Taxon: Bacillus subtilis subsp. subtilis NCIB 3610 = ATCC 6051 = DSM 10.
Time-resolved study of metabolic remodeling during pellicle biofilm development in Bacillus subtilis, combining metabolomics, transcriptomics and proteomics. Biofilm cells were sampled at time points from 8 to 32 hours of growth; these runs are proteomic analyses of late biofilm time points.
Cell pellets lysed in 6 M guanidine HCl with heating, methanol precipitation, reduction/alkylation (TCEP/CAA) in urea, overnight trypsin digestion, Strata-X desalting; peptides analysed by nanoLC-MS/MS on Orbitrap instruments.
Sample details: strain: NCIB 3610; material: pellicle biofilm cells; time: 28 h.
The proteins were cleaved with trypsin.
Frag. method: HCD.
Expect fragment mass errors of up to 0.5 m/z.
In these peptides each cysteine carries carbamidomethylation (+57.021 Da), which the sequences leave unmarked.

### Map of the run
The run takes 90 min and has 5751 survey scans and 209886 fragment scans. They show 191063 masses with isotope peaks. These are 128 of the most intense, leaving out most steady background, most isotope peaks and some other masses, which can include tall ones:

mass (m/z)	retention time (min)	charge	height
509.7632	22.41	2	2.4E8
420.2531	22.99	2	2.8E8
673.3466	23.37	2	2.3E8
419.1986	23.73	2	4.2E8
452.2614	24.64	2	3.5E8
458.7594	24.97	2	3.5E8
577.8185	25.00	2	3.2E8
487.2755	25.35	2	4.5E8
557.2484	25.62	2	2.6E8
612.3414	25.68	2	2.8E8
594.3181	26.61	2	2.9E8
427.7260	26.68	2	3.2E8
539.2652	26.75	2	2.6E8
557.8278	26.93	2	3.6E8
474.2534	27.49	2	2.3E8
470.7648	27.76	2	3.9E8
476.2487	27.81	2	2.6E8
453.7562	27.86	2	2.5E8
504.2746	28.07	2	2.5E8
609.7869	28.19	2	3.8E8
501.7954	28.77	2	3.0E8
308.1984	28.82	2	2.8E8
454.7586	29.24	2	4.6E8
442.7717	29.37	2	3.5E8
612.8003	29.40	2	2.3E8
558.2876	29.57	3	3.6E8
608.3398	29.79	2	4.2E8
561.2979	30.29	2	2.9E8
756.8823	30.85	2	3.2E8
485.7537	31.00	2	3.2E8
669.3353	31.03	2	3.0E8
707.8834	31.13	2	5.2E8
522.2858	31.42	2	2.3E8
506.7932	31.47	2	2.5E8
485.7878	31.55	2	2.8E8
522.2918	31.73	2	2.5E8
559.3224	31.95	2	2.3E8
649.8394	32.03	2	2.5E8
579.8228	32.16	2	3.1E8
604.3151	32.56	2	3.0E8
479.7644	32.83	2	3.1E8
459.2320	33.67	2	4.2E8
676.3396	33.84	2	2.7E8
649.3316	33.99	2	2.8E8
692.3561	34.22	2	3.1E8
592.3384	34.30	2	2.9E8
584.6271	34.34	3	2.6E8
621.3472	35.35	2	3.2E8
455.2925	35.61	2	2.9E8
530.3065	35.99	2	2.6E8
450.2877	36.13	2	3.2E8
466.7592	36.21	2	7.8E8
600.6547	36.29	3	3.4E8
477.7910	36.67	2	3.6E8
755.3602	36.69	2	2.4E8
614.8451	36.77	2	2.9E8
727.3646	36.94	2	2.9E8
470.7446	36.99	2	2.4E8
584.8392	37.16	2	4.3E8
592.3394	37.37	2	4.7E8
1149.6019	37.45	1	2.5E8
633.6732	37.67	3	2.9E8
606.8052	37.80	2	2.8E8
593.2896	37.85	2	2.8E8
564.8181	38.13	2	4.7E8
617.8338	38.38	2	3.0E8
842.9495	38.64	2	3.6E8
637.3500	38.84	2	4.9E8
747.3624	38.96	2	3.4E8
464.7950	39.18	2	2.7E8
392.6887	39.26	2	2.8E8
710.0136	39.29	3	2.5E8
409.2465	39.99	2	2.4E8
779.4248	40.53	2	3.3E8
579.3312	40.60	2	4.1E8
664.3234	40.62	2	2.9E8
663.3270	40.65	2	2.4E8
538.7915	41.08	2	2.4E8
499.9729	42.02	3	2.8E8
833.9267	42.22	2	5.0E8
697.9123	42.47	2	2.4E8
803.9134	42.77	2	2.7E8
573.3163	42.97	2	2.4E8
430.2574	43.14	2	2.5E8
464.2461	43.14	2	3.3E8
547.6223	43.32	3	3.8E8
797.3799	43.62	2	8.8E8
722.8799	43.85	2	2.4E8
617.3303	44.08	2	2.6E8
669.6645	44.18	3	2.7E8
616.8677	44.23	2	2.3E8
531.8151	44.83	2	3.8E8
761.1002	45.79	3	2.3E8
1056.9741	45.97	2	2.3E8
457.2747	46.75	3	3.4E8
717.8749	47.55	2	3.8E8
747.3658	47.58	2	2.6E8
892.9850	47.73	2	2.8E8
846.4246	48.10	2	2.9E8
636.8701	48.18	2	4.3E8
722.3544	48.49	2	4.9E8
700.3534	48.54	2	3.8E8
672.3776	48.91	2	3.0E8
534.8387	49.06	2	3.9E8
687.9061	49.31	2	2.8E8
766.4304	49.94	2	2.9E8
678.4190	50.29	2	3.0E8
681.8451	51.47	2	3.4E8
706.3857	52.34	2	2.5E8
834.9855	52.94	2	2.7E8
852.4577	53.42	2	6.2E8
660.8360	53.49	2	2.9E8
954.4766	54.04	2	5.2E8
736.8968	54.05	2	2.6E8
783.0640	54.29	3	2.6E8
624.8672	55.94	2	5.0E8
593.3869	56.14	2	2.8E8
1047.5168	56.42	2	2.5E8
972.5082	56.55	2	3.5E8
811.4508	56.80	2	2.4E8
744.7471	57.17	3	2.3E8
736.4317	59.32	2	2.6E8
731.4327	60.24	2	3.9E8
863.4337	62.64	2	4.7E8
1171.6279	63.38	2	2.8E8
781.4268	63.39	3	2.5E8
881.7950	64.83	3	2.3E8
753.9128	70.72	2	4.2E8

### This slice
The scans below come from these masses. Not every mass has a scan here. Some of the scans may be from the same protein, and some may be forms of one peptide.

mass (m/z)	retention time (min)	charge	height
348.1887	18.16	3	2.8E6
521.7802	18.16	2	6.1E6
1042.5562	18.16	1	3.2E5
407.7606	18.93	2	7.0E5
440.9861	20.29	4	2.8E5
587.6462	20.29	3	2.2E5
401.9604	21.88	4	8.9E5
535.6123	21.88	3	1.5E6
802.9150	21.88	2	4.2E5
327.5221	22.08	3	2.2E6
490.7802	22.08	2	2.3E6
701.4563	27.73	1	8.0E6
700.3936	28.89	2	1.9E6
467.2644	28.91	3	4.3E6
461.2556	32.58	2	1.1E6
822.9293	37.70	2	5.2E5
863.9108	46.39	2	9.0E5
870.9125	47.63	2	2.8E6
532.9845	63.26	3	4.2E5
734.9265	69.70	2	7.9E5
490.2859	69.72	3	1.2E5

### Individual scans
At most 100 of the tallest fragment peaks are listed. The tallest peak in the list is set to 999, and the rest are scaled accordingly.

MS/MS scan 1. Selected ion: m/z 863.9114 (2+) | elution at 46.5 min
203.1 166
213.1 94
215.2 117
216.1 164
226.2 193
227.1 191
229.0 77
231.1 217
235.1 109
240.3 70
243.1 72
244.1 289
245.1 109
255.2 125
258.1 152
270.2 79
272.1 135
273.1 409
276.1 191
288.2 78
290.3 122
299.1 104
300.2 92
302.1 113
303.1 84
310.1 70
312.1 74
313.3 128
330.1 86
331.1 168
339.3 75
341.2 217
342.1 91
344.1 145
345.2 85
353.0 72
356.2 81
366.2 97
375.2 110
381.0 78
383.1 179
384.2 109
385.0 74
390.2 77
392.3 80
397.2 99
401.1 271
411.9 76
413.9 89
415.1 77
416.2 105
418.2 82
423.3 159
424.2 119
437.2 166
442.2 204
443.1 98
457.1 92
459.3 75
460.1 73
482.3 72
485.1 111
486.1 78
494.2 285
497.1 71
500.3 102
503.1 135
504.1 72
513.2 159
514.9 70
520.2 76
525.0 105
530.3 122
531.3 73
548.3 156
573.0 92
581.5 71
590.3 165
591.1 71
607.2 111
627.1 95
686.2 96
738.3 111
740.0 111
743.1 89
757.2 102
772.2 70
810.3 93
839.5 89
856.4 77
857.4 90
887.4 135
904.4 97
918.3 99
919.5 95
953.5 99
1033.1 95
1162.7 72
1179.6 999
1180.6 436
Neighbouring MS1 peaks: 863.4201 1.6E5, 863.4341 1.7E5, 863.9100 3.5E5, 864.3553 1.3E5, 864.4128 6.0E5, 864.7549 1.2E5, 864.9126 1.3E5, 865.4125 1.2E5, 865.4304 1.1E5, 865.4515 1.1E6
What each peak is: 276.1 [y2 +EK]; 423.3 [y3 +F]; 494.2 [y4 +A]; 738.3 [y6 +ML]; 839.5 [y7 +T]; 953.5 [y8 +N]; 1179.6 [y10 +PE]; 216.1 [b3 +GAS]; 273.1 [b4 +G]; 401.1 [b5 +Q]; 548.3 [b6 +F]; 258.1 [y2-H2O]; 255.2 [b4-H2O]; 383.1 [b5-H2O]; 520.2 [a6]; 590.3 [y5-NH3 or y10^2]; 1180.6 [y10 isotope]
Suggested sequence: GASGQFPENTMLAFEK - confident, 99%

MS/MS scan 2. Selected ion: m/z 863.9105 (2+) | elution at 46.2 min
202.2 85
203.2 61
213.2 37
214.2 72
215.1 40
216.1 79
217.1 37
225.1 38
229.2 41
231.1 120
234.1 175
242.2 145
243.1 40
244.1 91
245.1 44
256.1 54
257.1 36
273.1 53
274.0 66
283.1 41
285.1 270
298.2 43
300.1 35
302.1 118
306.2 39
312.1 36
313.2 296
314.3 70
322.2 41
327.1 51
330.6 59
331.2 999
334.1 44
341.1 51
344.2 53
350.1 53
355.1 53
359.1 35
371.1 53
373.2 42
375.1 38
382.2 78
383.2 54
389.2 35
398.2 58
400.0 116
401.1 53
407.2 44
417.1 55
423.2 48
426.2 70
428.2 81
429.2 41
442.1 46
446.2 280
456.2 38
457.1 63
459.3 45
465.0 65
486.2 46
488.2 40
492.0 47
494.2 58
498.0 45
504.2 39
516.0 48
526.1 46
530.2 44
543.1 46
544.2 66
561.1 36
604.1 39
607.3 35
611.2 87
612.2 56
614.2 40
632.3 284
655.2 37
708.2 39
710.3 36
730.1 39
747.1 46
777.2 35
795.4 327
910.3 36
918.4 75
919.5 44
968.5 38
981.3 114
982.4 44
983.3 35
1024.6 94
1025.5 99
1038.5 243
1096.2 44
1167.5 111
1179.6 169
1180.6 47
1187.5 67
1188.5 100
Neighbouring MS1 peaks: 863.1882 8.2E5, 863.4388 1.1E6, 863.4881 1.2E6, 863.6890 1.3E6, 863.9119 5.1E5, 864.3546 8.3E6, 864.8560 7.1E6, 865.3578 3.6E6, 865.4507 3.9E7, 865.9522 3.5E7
The same precursor as scan 1 and at about the same time. Recurring here: scan 1's b3, b4, y3, y4 and y10.
What each peak is: 423.2 [y3 +FEK]; 494.2 [y4 +A]; 607.3 [y5 +L]; 1179.6 [y10]; 216.1 [b3 +GAS]; 273.1 [b4 +G]; 530.2 [b6-H2O]; 373.2 [a5]; 1180.6 [y10 isotope]
Suggested sequence: GASGQFPENTMLAFEK - probable, 90%

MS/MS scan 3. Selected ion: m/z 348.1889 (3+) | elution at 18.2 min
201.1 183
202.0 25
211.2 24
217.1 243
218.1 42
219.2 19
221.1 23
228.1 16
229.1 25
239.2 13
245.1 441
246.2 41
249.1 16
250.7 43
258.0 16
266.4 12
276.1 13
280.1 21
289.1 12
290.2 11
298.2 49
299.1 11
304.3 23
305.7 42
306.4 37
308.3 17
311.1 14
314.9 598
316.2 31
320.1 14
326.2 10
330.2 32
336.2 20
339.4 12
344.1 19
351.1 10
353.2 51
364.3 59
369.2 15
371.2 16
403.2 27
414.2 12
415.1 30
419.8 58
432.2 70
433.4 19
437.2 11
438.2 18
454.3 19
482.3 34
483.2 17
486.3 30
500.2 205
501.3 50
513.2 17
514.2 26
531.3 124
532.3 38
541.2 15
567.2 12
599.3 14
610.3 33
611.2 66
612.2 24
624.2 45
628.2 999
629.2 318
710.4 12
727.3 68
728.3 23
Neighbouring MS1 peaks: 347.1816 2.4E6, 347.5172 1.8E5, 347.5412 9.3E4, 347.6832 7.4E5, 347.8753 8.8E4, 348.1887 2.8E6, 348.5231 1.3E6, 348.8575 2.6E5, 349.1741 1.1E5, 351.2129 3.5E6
What each peak is: 432.2 [y3 +REK]; 217.1 [y3^2]; 531.3 [y4 +V]; 628.2 [y5 +P]; 314.9 [y5^2]; 727.3 [y6 +V]; 364.3 [y6^2]; 486.3 [y8^2 +DE]; 316.2 [b3 +ADE]; 611.2 [b6 +VPV]; 610.3 [y5-H2O]; 433.4 [y3 isotope]; 532.3 [y4 isotope]; 612.2 [b6 isotope]; 629.2 [y5 isotope]; 728.3 [y6 isotope]
Suggested sequence: ADEVPVREK - confident, 99%

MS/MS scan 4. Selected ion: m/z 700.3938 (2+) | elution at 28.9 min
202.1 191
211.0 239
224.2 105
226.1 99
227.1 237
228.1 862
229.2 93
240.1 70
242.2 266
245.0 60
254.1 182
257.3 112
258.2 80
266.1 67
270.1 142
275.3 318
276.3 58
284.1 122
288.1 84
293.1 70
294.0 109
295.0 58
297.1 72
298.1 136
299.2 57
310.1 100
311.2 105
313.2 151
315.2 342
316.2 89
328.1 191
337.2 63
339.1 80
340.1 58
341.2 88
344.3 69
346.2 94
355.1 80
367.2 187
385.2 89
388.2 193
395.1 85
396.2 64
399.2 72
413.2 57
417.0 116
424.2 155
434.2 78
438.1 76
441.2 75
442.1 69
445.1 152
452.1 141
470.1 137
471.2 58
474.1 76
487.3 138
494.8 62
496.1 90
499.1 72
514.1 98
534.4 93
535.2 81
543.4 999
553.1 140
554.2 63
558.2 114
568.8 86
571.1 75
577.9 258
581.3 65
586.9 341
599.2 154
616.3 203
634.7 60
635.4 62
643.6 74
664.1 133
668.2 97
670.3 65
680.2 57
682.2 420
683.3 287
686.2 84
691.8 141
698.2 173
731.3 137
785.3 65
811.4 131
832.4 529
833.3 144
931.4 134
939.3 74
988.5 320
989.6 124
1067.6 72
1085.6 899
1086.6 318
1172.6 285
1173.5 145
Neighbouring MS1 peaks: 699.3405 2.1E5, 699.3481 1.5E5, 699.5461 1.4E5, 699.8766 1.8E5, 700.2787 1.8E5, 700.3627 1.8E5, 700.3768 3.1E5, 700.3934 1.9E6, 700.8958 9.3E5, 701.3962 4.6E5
What each peak is: 275.3 [y2 +KK]; 388.2 [y3 +L]; 487.3 [y4 +V]; 616.3 [y5 +E]; 731.3 [y6 +D]; 832.4 [y7 +T]; 931.4 [y8 +V]; 988.5 [y9 +G]; 494.8 [y9^2]; 1085.6 [y10 +P]; 543.4 [y10^2]; 1172.6 [y11 +S]; 586.9 [y11^2]; 228.1 [b2 +IN]; 315.2 [b3 +S]; 1067.6 [y10-H2O]; 211.0 [b2-NH3]; 297.1 [b3-H2O]; 298.1 [b3-NH3]; 395.1 [b4-NH3]; 452.1 [b5-NH3]; 441.2 [a5]; 833.3 [y7 isotope]; 989.6 [y9 isotope]; 1086.6 [y10 isotope]; 1173.5 [y11 isotope]
Suggested sequence: INSPGVTDEVLKK - possible, 50%; alternatively LNSPGVTDEVLKK - possible, 50%
The sequence fits with Ile and with Leu.

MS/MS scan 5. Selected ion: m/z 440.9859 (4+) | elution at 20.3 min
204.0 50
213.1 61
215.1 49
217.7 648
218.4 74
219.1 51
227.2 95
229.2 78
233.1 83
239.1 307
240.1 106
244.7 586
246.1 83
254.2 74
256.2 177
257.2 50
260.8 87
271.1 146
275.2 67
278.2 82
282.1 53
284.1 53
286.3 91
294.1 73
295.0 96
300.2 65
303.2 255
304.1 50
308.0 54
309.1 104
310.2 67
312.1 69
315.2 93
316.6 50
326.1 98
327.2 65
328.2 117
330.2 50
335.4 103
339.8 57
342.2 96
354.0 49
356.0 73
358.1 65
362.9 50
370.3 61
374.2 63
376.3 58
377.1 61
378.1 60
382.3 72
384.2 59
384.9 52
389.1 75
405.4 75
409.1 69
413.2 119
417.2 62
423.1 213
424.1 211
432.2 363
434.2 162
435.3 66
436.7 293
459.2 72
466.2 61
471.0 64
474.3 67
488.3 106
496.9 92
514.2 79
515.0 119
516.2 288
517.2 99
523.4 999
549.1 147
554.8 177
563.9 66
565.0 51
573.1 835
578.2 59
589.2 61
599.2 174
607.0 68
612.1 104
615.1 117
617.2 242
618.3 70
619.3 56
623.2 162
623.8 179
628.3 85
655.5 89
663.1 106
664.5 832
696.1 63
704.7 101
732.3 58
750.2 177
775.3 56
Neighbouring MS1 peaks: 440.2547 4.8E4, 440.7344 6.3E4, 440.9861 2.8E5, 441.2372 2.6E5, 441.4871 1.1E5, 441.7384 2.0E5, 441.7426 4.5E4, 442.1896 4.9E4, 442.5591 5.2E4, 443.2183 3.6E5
What each peak is: 303.2 [y2 +KR]; 434.2 [y3 +M]; 217.7 [y3^2]; 775.3 [y6 +PED]; 523.4 [y8^2 +NR]; 573.1 [y9^2 +V]; 623.8 [y10^2 +T]; 256.2 [b2 +VR]; 516.2 [b4 +PY]; 617.2 [b5 +T]; 309.1 [b5^2]; 664.5 [b11^2]; 239.1 [b2-NH3]; 599.2 [b5-H2O]; 436.7 [precursor-H2O^4]; 435.3 [y3 isotope]; 517.2 [b4 isotope]; 618.3 [b5 isotope]
Suggested sequence: VRPYTVNRPEDMKR - confident, 99%

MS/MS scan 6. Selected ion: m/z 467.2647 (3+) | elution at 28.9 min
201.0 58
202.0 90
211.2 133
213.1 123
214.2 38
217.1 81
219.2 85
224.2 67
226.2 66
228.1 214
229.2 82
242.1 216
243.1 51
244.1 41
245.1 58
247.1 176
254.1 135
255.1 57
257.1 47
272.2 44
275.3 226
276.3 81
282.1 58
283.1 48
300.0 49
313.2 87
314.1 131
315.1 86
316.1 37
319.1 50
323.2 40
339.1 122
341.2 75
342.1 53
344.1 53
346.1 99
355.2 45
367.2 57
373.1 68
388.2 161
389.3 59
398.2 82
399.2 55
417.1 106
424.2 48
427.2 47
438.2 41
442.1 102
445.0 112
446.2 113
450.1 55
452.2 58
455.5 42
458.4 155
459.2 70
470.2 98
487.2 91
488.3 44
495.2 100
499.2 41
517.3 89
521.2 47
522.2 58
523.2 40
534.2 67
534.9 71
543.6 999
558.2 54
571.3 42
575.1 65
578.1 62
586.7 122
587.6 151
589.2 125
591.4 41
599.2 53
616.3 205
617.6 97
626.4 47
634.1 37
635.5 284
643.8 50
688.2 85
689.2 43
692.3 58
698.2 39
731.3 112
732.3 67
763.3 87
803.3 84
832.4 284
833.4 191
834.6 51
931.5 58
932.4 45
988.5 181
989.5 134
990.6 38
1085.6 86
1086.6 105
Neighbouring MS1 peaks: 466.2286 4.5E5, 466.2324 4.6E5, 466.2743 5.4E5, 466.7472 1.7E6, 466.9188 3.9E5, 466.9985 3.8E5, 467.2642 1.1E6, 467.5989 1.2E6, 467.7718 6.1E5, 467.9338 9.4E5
What each peak is: 275.3 [y2 +KK]; 388.2 [y3 +L]; 487.2 [y4 +V]; 616.3 [y5 +E]; 731.3 [y6 +D]; 832.4 [y7 +T]; 931.5 [y8 +V]; 988.5 [y9 +G]; 1085.6 [y10 +P]; 543.6 [y10^2]; 586.7 [y11^2 +S]; 643.8 [y12^2 +N]; 228.1 [b2 +IN]; 257.1 [y2-H2O]; 452.2 [b5-NH3]; 389.3 [y3 isotope]; 732.3 [y6 isotope]; 833.4 [y7 isotope]; 989.5 [y9 isotope]
Suggested sequence: INSPGVTDEVLKK - possible, 50%; alternatively LNSPGVTDEVLKK - possible, 50%
The sequence fits with Ile and with Leu.

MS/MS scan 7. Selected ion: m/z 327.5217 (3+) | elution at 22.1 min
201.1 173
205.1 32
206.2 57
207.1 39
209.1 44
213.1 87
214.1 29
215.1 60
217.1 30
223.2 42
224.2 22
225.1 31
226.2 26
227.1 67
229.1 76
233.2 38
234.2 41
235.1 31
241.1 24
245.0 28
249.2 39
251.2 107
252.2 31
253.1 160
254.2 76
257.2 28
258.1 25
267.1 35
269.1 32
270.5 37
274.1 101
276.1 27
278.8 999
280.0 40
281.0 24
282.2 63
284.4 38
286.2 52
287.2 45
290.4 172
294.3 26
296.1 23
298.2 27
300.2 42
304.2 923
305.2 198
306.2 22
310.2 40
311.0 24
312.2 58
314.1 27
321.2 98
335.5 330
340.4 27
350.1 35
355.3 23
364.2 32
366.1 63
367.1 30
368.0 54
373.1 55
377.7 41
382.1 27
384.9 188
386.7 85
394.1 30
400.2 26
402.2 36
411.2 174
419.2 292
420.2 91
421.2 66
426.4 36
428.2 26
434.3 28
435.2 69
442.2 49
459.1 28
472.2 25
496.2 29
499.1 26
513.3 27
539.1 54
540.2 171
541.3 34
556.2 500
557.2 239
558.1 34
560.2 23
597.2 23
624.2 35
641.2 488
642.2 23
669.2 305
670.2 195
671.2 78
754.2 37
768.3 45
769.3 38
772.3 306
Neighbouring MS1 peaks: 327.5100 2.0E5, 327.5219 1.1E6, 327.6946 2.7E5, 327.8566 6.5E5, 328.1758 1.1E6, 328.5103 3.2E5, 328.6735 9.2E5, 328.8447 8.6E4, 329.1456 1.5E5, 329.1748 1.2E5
What each peak is: 304.2 [y2 +ER]; 419.2 [y3 +D]; 556.2 [y4 +H]; 278.8 [y4^2]; 669.2 [y5 +I]; 335.5 [y5^2]; 384.9 [y6^2 +V]; 213.1 [b2 +IV]; 312.2 [b3 +V]; 420.2 [y3 isotope]; 557.2 [y4 isotope]
Suggested sequence: IVVIHDER - confident, 99%

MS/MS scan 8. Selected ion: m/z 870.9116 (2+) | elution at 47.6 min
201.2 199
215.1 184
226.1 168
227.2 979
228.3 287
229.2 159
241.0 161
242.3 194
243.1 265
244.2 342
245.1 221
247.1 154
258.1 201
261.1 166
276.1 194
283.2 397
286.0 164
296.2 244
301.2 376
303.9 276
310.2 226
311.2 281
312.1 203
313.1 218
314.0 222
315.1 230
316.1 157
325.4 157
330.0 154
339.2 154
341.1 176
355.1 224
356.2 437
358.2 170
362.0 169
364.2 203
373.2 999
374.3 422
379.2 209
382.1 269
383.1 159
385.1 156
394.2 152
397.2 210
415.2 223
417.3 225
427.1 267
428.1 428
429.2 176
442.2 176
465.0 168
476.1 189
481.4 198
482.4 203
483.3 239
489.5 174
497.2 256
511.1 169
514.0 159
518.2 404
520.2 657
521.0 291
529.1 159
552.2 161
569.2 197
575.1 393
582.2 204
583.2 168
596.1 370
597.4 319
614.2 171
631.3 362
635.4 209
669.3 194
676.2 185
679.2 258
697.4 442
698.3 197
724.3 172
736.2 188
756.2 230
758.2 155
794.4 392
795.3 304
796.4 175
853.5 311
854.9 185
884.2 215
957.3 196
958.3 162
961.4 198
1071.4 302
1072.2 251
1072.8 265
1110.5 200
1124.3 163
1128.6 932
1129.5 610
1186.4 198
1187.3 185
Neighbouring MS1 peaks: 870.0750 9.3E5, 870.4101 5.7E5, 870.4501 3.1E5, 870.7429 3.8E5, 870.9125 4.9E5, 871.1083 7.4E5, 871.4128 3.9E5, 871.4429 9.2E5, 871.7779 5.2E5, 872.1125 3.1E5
What each peak is: 276.1 [y2 +EK]; 373.2 [y3 +P]; 520.2 [y4 +F]; 635.4 [y5 +D]; 736.2 [y6 +T]; 1071.4 [y9 +GMF]; 1186.4 [y10 +D]; 227.2 [b2 +LI]; 356.2 [b3 +E]; 427.1 [b4 +A]; 258.1 [y2-H2O]; 355.1 [y3-H2O]; 521.0 [y4 isotope]; 1187.3 [y10 isotope]
Suggested sequence: LIEAGADGMFTDFPEK - probable, 90%

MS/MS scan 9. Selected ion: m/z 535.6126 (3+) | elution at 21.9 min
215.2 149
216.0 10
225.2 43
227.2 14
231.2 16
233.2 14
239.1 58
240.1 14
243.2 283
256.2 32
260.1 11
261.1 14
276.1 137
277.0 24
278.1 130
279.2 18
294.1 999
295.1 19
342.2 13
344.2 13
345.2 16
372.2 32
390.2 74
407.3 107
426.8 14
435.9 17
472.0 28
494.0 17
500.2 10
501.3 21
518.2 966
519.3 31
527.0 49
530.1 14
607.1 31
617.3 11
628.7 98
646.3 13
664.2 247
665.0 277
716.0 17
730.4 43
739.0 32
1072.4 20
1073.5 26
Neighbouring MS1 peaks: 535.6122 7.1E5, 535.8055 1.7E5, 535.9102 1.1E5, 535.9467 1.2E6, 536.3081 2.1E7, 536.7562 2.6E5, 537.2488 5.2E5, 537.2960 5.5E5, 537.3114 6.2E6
Relative to scan 5, the neutral mass is about 156.10 Da lighter. Shared peaks include that scan's b2 and b11^2. Moved by the same mass: scan 5's y3 to 278.1 (y2 here).
What each peak is: 278.1 [y2 +MK]; 256.2 [b2 +VR]; 607.1 [b10^2]; 664.2 [b11^2 +D]; 730.4 [b12^2 +M]; 239.1 [b2-NH3]
Suggested sequence: VRPYTVNRPEDMK - probable, 90%

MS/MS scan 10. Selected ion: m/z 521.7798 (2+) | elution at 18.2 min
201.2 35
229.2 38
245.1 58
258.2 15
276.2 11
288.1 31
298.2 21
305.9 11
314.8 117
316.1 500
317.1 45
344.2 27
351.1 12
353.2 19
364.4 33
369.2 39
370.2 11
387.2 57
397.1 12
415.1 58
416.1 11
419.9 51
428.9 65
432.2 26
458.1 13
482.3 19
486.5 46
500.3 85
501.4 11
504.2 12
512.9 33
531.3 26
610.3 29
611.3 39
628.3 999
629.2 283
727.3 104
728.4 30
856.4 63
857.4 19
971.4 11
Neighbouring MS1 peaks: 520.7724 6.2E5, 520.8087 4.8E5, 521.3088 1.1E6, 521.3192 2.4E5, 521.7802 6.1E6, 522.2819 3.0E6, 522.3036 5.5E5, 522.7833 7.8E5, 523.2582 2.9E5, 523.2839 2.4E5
Same neutral mass as scan 3, at another charge and at about the same time. Recurring here: scan 3's b3, y3, y4, y5, y5^2, y6 and y6^2.
What each peak is: 432.2 [y3 +REK]; 531.3 [y4 +V]; 628.3 [y5 +P]; 314.8 [y5^2]; 727.3 [y6 +V]; 364.4 [y6^2]; 856.4 [y7 +E]; 428.9 [y7^2]; 316.1 [b3 +ADE]; 415.1 [b4 +V]; 610.3 [y5-H2O]; 298.2 [b3-H2O]; 397.1 [b4-H2O]; 288.1 [a3]; 387.2 [a4]; 512.9 [precursor-H2O^2]; 416.1 [b4 isotope]; 629.2 [y5 isotope]; 728.4 [y6 isotope]; 857.4 [y7 isotope]
Suggested sequence: ADEVPVREK - confident, 99%

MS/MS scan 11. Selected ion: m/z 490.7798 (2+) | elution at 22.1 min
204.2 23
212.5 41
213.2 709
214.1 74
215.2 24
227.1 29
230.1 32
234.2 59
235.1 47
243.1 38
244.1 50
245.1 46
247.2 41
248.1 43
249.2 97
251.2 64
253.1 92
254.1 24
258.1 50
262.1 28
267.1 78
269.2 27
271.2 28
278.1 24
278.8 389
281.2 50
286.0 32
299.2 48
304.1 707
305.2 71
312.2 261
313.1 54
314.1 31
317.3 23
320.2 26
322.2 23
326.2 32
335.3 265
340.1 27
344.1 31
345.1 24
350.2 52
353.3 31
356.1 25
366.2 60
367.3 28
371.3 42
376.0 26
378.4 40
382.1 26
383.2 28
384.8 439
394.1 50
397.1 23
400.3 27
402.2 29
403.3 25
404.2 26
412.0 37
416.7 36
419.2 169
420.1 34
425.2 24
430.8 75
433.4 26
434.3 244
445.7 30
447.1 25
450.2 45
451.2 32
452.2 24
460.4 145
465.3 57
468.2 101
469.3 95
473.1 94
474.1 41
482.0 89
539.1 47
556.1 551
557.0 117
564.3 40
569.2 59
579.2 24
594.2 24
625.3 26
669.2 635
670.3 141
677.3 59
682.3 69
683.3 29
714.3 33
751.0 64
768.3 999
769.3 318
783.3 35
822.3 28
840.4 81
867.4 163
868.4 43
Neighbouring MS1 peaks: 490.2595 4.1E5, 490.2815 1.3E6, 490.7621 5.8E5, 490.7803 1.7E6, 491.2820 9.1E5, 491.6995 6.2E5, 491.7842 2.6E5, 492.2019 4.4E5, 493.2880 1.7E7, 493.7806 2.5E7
The same neutral mass as scan 7, at another charge and at about the same time. Shared peaks include scan 7's b3, y2, y3, y4, y4^2, y5, y5^2 and y6^2.
What each peak is: 304.1 [y2 +ER]; 419.2 [y3 +D]; 556.1 [y4 +H]; 278.8 [y4^2]; 669.2 [y5 +I]; 335.3 [y5^2]; 768.3 [y6 +V]; 384.8 [y6^2]; 867.4 [y7 +V]; 434.3 [y7^2]; 213.2 [b2 +IV]; 312.2 [b3 +V]; 425.2 [b4 +I]; 677.3 [b6 +HD]; 286.0 [y2-H2O]; 539.1 [y4-NH3]; 482.0 [precursor-H2O^2]; 420.1 [y3 isotope]; 557.0 [y4 isotope]; 670.3 [y5 isotope]; 769.3 [y6 isotope]; 868.4 [y7 isotope]
Suggested sequence: IVVIHDER - confident, 99%

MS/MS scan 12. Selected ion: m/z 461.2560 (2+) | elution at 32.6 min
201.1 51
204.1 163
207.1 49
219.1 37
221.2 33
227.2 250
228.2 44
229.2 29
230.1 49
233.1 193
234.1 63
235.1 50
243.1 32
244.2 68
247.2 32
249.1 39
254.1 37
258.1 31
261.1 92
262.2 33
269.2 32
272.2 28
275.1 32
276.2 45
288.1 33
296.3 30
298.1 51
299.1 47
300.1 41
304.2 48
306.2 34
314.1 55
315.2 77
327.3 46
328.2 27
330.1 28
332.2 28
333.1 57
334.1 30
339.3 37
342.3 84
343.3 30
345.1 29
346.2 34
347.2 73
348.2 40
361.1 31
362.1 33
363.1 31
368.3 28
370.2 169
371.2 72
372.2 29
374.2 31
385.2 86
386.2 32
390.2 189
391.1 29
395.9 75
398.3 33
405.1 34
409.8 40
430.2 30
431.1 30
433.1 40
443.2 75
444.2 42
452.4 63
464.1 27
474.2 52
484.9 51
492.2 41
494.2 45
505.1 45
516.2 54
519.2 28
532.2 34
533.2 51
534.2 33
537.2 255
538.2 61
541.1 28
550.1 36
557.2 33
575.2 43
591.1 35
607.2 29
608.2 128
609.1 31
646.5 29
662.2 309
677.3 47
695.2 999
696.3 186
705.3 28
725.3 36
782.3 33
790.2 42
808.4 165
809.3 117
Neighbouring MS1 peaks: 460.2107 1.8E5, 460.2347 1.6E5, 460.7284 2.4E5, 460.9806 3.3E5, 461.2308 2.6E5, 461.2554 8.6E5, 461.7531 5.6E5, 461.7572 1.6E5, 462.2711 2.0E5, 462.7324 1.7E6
What each peak is: 204.1 [y2 +GK]; 333.1 [y3 +E]; 390.2 [y4 +G]; 537.2 [y5 +F]; 608.2 [y6 +A]; 695.2 [y7 +S]; 808.4 [y8 +L]; 227.2 [b2 +LL]; 314.1 [b3 +S]; 385.2 [b4 +A]; 315.2 [y3-H2O]; 519.2 [y5-H2O]; 677.3 [y7-H2O]; 391.1 [y4 isotope]; 538.2 [y5 isotope]; 609.1 [y6 isotope]; 696.3 [y7 isotope]
Suggested sequence: LLSAFGEGK - confident, 99%

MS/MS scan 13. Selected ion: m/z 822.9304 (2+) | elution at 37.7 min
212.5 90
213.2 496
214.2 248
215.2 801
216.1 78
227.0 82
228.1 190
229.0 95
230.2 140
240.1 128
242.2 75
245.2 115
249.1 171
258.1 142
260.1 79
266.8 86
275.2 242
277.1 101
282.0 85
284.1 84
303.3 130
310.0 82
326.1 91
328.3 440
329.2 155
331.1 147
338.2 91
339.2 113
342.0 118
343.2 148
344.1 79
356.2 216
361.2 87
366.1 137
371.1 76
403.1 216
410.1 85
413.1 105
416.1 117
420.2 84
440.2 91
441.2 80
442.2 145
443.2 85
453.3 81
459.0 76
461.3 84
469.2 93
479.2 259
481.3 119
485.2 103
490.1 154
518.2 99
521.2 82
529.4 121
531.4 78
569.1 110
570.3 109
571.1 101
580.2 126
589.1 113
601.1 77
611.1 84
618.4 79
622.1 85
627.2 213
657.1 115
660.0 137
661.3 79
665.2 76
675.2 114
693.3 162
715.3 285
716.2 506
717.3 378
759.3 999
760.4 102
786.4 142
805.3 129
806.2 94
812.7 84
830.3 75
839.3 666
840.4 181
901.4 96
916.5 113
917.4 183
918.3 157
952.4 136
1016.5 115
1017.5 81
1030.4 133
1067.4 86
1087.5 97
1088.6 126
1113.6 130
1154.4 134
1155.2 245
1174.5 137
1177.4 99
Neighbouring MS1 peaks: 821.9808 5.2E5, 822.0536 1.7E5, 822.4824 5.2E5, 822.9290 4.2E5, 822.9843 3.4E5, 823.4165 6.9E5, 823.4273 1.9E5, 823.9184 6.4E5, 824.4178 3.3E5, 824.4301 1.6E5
What each peak is: 260.1 [y2 +LK]; 361.2 [y3 +T]; 490.1 [y4 +E]; 627.2 [y5 +H]; 839.3 [y7 +PD]; 952.4 [y8 +I]; 1067.4 [y9 +D]; 1154.4 [y10 +S]; 716.2 [y12^2 +LY]; 215.2 [b2 +TL]; 328.3 [b3 +L]; 693.3 [b6 +YSD]; 242.2 [y2-H2O]; 343.2 [y3-H2O]; 310.0 [b3-H2O]; 675.2 [b6-H2O]; 665.2 [a6]; 840.4 [y7 isotope]
Suggested sequence: TLLYSDIPDHETLK - confident, 99%

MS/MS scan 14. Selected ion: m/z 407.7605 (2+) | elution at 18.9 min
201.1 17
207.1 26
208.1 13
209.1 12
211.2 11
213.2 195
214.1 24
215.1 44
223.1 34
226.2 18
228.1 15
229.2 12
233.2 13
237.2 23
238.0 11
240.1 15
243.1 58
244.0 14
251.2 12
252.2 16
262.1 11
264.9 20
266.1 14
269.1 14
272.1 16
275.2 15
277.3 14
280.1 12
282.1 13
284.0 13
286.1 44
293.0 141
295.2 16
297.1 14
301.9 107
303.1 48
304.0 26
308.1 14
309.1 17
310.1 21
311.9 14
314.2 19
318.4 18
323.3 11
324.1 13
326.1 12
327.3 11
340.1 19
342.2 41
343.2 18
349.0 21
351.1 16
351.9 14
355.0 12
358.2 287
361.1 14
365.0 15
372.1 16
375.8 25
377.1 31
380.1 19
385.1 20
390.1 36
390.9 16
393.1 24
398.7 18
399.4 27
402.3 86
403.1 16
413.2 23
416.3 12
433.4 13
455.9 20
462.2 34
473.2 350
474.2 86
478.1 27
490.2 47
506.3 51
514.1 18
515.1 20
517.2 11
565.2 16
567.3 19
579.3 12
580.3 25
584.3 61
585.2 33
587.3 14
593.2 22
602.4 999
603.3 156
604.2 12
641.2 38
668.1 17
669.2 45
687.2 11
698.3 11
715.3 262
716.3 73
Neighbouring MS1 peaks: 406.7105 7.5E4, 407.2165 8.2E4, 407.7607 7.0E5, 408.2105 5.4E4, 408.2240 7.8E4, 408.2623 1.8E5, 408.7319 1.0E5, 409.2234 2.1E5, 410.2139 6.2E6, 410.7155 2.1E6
What each peak is: 303.1 [y2 +KR]; 402.3 [y3 +V]; 473.2 [y4 +A]; 602.4 [y5 +E]; 301.9 [y5^2]; 715.3 [y6 +L]; 358.2 [y6^2]; 213.2 [b2 +VL]; 342.2 [b3 +E]; 413.2 [b4 +A]; 286.1 [y2-NH3]; 584.3 [y5-H2O]; 403.1 [y3 isotope]; 474.2 [y4 isotope]; 603.3 [y5 isotope]; 716.3 [y6 isotope]
Suggested sequence: VLEAVKR - probable, 90%

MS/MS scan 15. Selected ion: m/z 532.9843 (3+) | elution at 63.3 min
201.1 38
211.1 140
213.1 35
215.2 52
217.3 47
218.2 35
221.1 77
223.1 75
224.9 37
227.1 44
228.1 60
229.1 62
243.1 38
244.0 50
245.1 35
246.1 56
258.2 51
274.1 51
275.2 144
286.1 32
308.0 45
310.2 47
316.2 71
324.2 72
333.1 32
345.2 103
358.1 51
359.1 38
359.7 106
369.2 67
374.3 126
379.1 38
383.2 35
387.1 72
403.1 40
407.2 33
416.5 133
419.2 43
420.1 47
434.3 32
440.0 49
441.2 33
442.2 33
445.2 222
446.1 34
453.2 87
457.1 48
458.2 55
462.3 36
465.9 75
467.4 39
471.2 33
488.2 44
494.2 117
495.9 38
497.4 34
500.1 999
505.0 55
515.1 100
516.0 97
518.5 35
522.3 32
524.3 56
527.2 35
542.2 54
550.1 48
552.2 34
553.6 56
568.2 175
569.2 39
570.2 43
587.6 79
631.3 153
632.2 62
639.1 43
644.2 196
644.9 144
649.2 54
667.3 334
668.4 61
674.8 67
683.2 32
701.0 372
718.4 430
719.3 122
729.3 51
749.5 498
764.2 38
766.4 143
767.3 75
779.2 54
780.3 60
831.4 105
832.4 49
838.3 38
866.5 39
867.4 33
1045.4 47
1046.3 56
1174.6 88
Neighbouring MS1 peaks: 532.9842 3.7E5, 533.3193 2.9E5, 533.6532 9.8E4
What each peak is: 275.2 [y2 +KK]; 374.3 [y3 +V]; 445.2 [y4 +A]; 631.3 [y5 +W]; 718.4 [y6 +S]; 359.7 [y6^2]; 831.4 [y7 +L]; 416.5 [y7^2]; 1174.6 [y10 +EDV]; 644.2 [y11^2 +L]; 701.0 [y12^2 +L]; 749.5 [y13^2 +P]; 500.1 [y13^3]; 310.2 [b3 +VPL]; 667.3 [b6 +LED]; 766.4 [b7 +V]; 568.2 [b10-H2O^2 or b10-NH3^2]; 446.1 [y4 isotope]; 632.2 [y5 isotope]; 668.4 [b6 isotope]; 719.3 [y6 isotope]; 767.3 [b7 isotope]; 832.4 [y7 isotope]
Suggested sequence: VPLLEDVLSWAVKK - confident, 99%

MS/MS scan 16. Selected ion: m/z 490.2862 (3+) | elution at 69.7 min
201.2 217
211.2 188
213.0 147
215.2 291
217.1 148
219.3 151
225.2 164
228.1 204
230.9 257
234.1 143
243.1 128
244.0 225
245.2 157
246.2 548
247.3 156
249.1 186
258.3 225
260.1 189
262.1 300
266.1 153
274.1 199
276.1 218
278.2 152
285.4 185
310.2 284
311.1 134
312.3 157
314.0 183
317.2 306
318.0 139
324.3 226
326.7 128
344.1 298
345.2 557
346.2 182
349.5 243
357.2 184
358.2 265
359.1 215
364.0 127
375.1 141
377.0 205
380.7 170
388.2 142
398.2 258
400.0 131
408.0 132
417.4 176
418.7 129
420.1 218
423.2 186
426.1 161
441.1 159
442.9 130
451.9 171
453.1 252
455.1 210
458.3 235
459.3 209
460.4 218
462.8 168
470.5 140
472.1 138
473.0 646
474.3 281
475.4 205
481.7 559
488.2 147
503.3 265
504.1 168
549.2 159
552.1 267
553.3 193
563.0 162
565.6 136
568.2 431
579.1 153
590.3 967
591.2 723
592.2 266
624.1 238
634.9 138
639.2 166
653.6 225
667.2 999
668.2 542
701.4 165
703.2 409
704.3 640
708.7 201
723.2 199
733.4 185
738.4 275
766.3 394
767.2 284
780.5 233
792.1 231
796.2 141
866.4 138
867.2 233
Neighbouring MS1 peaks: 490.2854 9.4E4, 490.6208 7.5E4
Against scan 15, this peptide measures about 128.09 Da lighter. Recurring here: scan 15's b3, b6 and b7. Moved by the same mass: that scan's y3 to 246.2 (y2 here), y4 to 317.2 (y3 here), y5 to 503.3 (y4 here), y6 to 590.3 (y5 here).
What each peak is: 246.2 [y2 +VK]; 317.2 [y3 +A]; 503.3 [y4 +W]; 590.3 [y5 +S]; 310.2 [b3 +VPL]; 423.2 [b4 +L]; 667.2 [b6 +ED]; 766.3 [b7 +V]; 228.1 [y2-H2O]; 668.2 [b6 isotope]
Suggested sequence: VPLLEDVLSWAVK - confident, 99%

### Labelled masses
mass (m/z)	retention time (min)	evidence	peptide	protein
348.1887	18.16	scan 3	ADEVPVREK	rpoY
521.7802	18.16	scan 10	ADEVPVREK	rpoY
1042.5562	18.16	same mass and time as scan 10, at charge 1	ADEVPVREK	rpoY
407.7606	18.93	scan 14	VLEAVKR	yqiK
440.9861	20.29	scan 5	VRPYTVNRPEDMKR	yqiK
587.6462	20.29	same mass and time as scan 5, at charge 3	VRPYTVNRPEDMKR	yqiK
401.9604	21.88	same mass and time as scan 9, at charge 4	VRPYTVNRPEDMK	yqiK
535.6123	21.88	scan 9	VRPYTVNRPEDMK	yqiK
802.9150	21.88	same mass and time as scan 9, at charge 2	VRPYTVNRPEDMK	yqiK
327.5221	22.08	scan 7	IVVIHDER	yqiK
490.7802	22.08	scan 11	IVVIHDER	yqiK
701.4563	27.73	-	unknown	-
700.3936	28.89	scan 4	INSPGVTDEVLKK (I or L uncertain)	yqiK
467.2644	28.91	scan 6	INSPGVTDEVLKK (I or L uncertain)	yqiK
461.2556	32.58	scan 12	LLSAFGEGK	priA
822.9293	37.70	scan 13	TLLYSDIPDHETLK	priA
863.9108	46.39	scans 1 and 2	GASGQFPENTMLAFEK	yqiK
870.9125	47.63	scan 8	LIEAGADGMFTDFPEK	yqiK
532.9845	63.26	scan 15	VPLLEDVLSWAVKK	yqiK
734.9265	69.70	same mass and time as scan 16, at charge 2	VPLLEDVLSWAVK	yqiK
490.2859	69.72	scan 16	VPLLEDVLSWAVK	yqiK

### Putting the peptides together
- Scans 1, 2, 4, 5, 6, 7, 8, 9, 11, 14, 15 and 16: 9 peptides of Uncharacterized protein YqiK (yqiK, P54527). These scans cover residues 9-24, 45-52, 89-102, 124-130, 186-198 and 206-235 of its 243 residues.
- Scans 12 and 13: 2 peptides of Replication restart protein PriA (priA, P94461). These scans cover residues 137-150 and 598-606 of its 805 residues.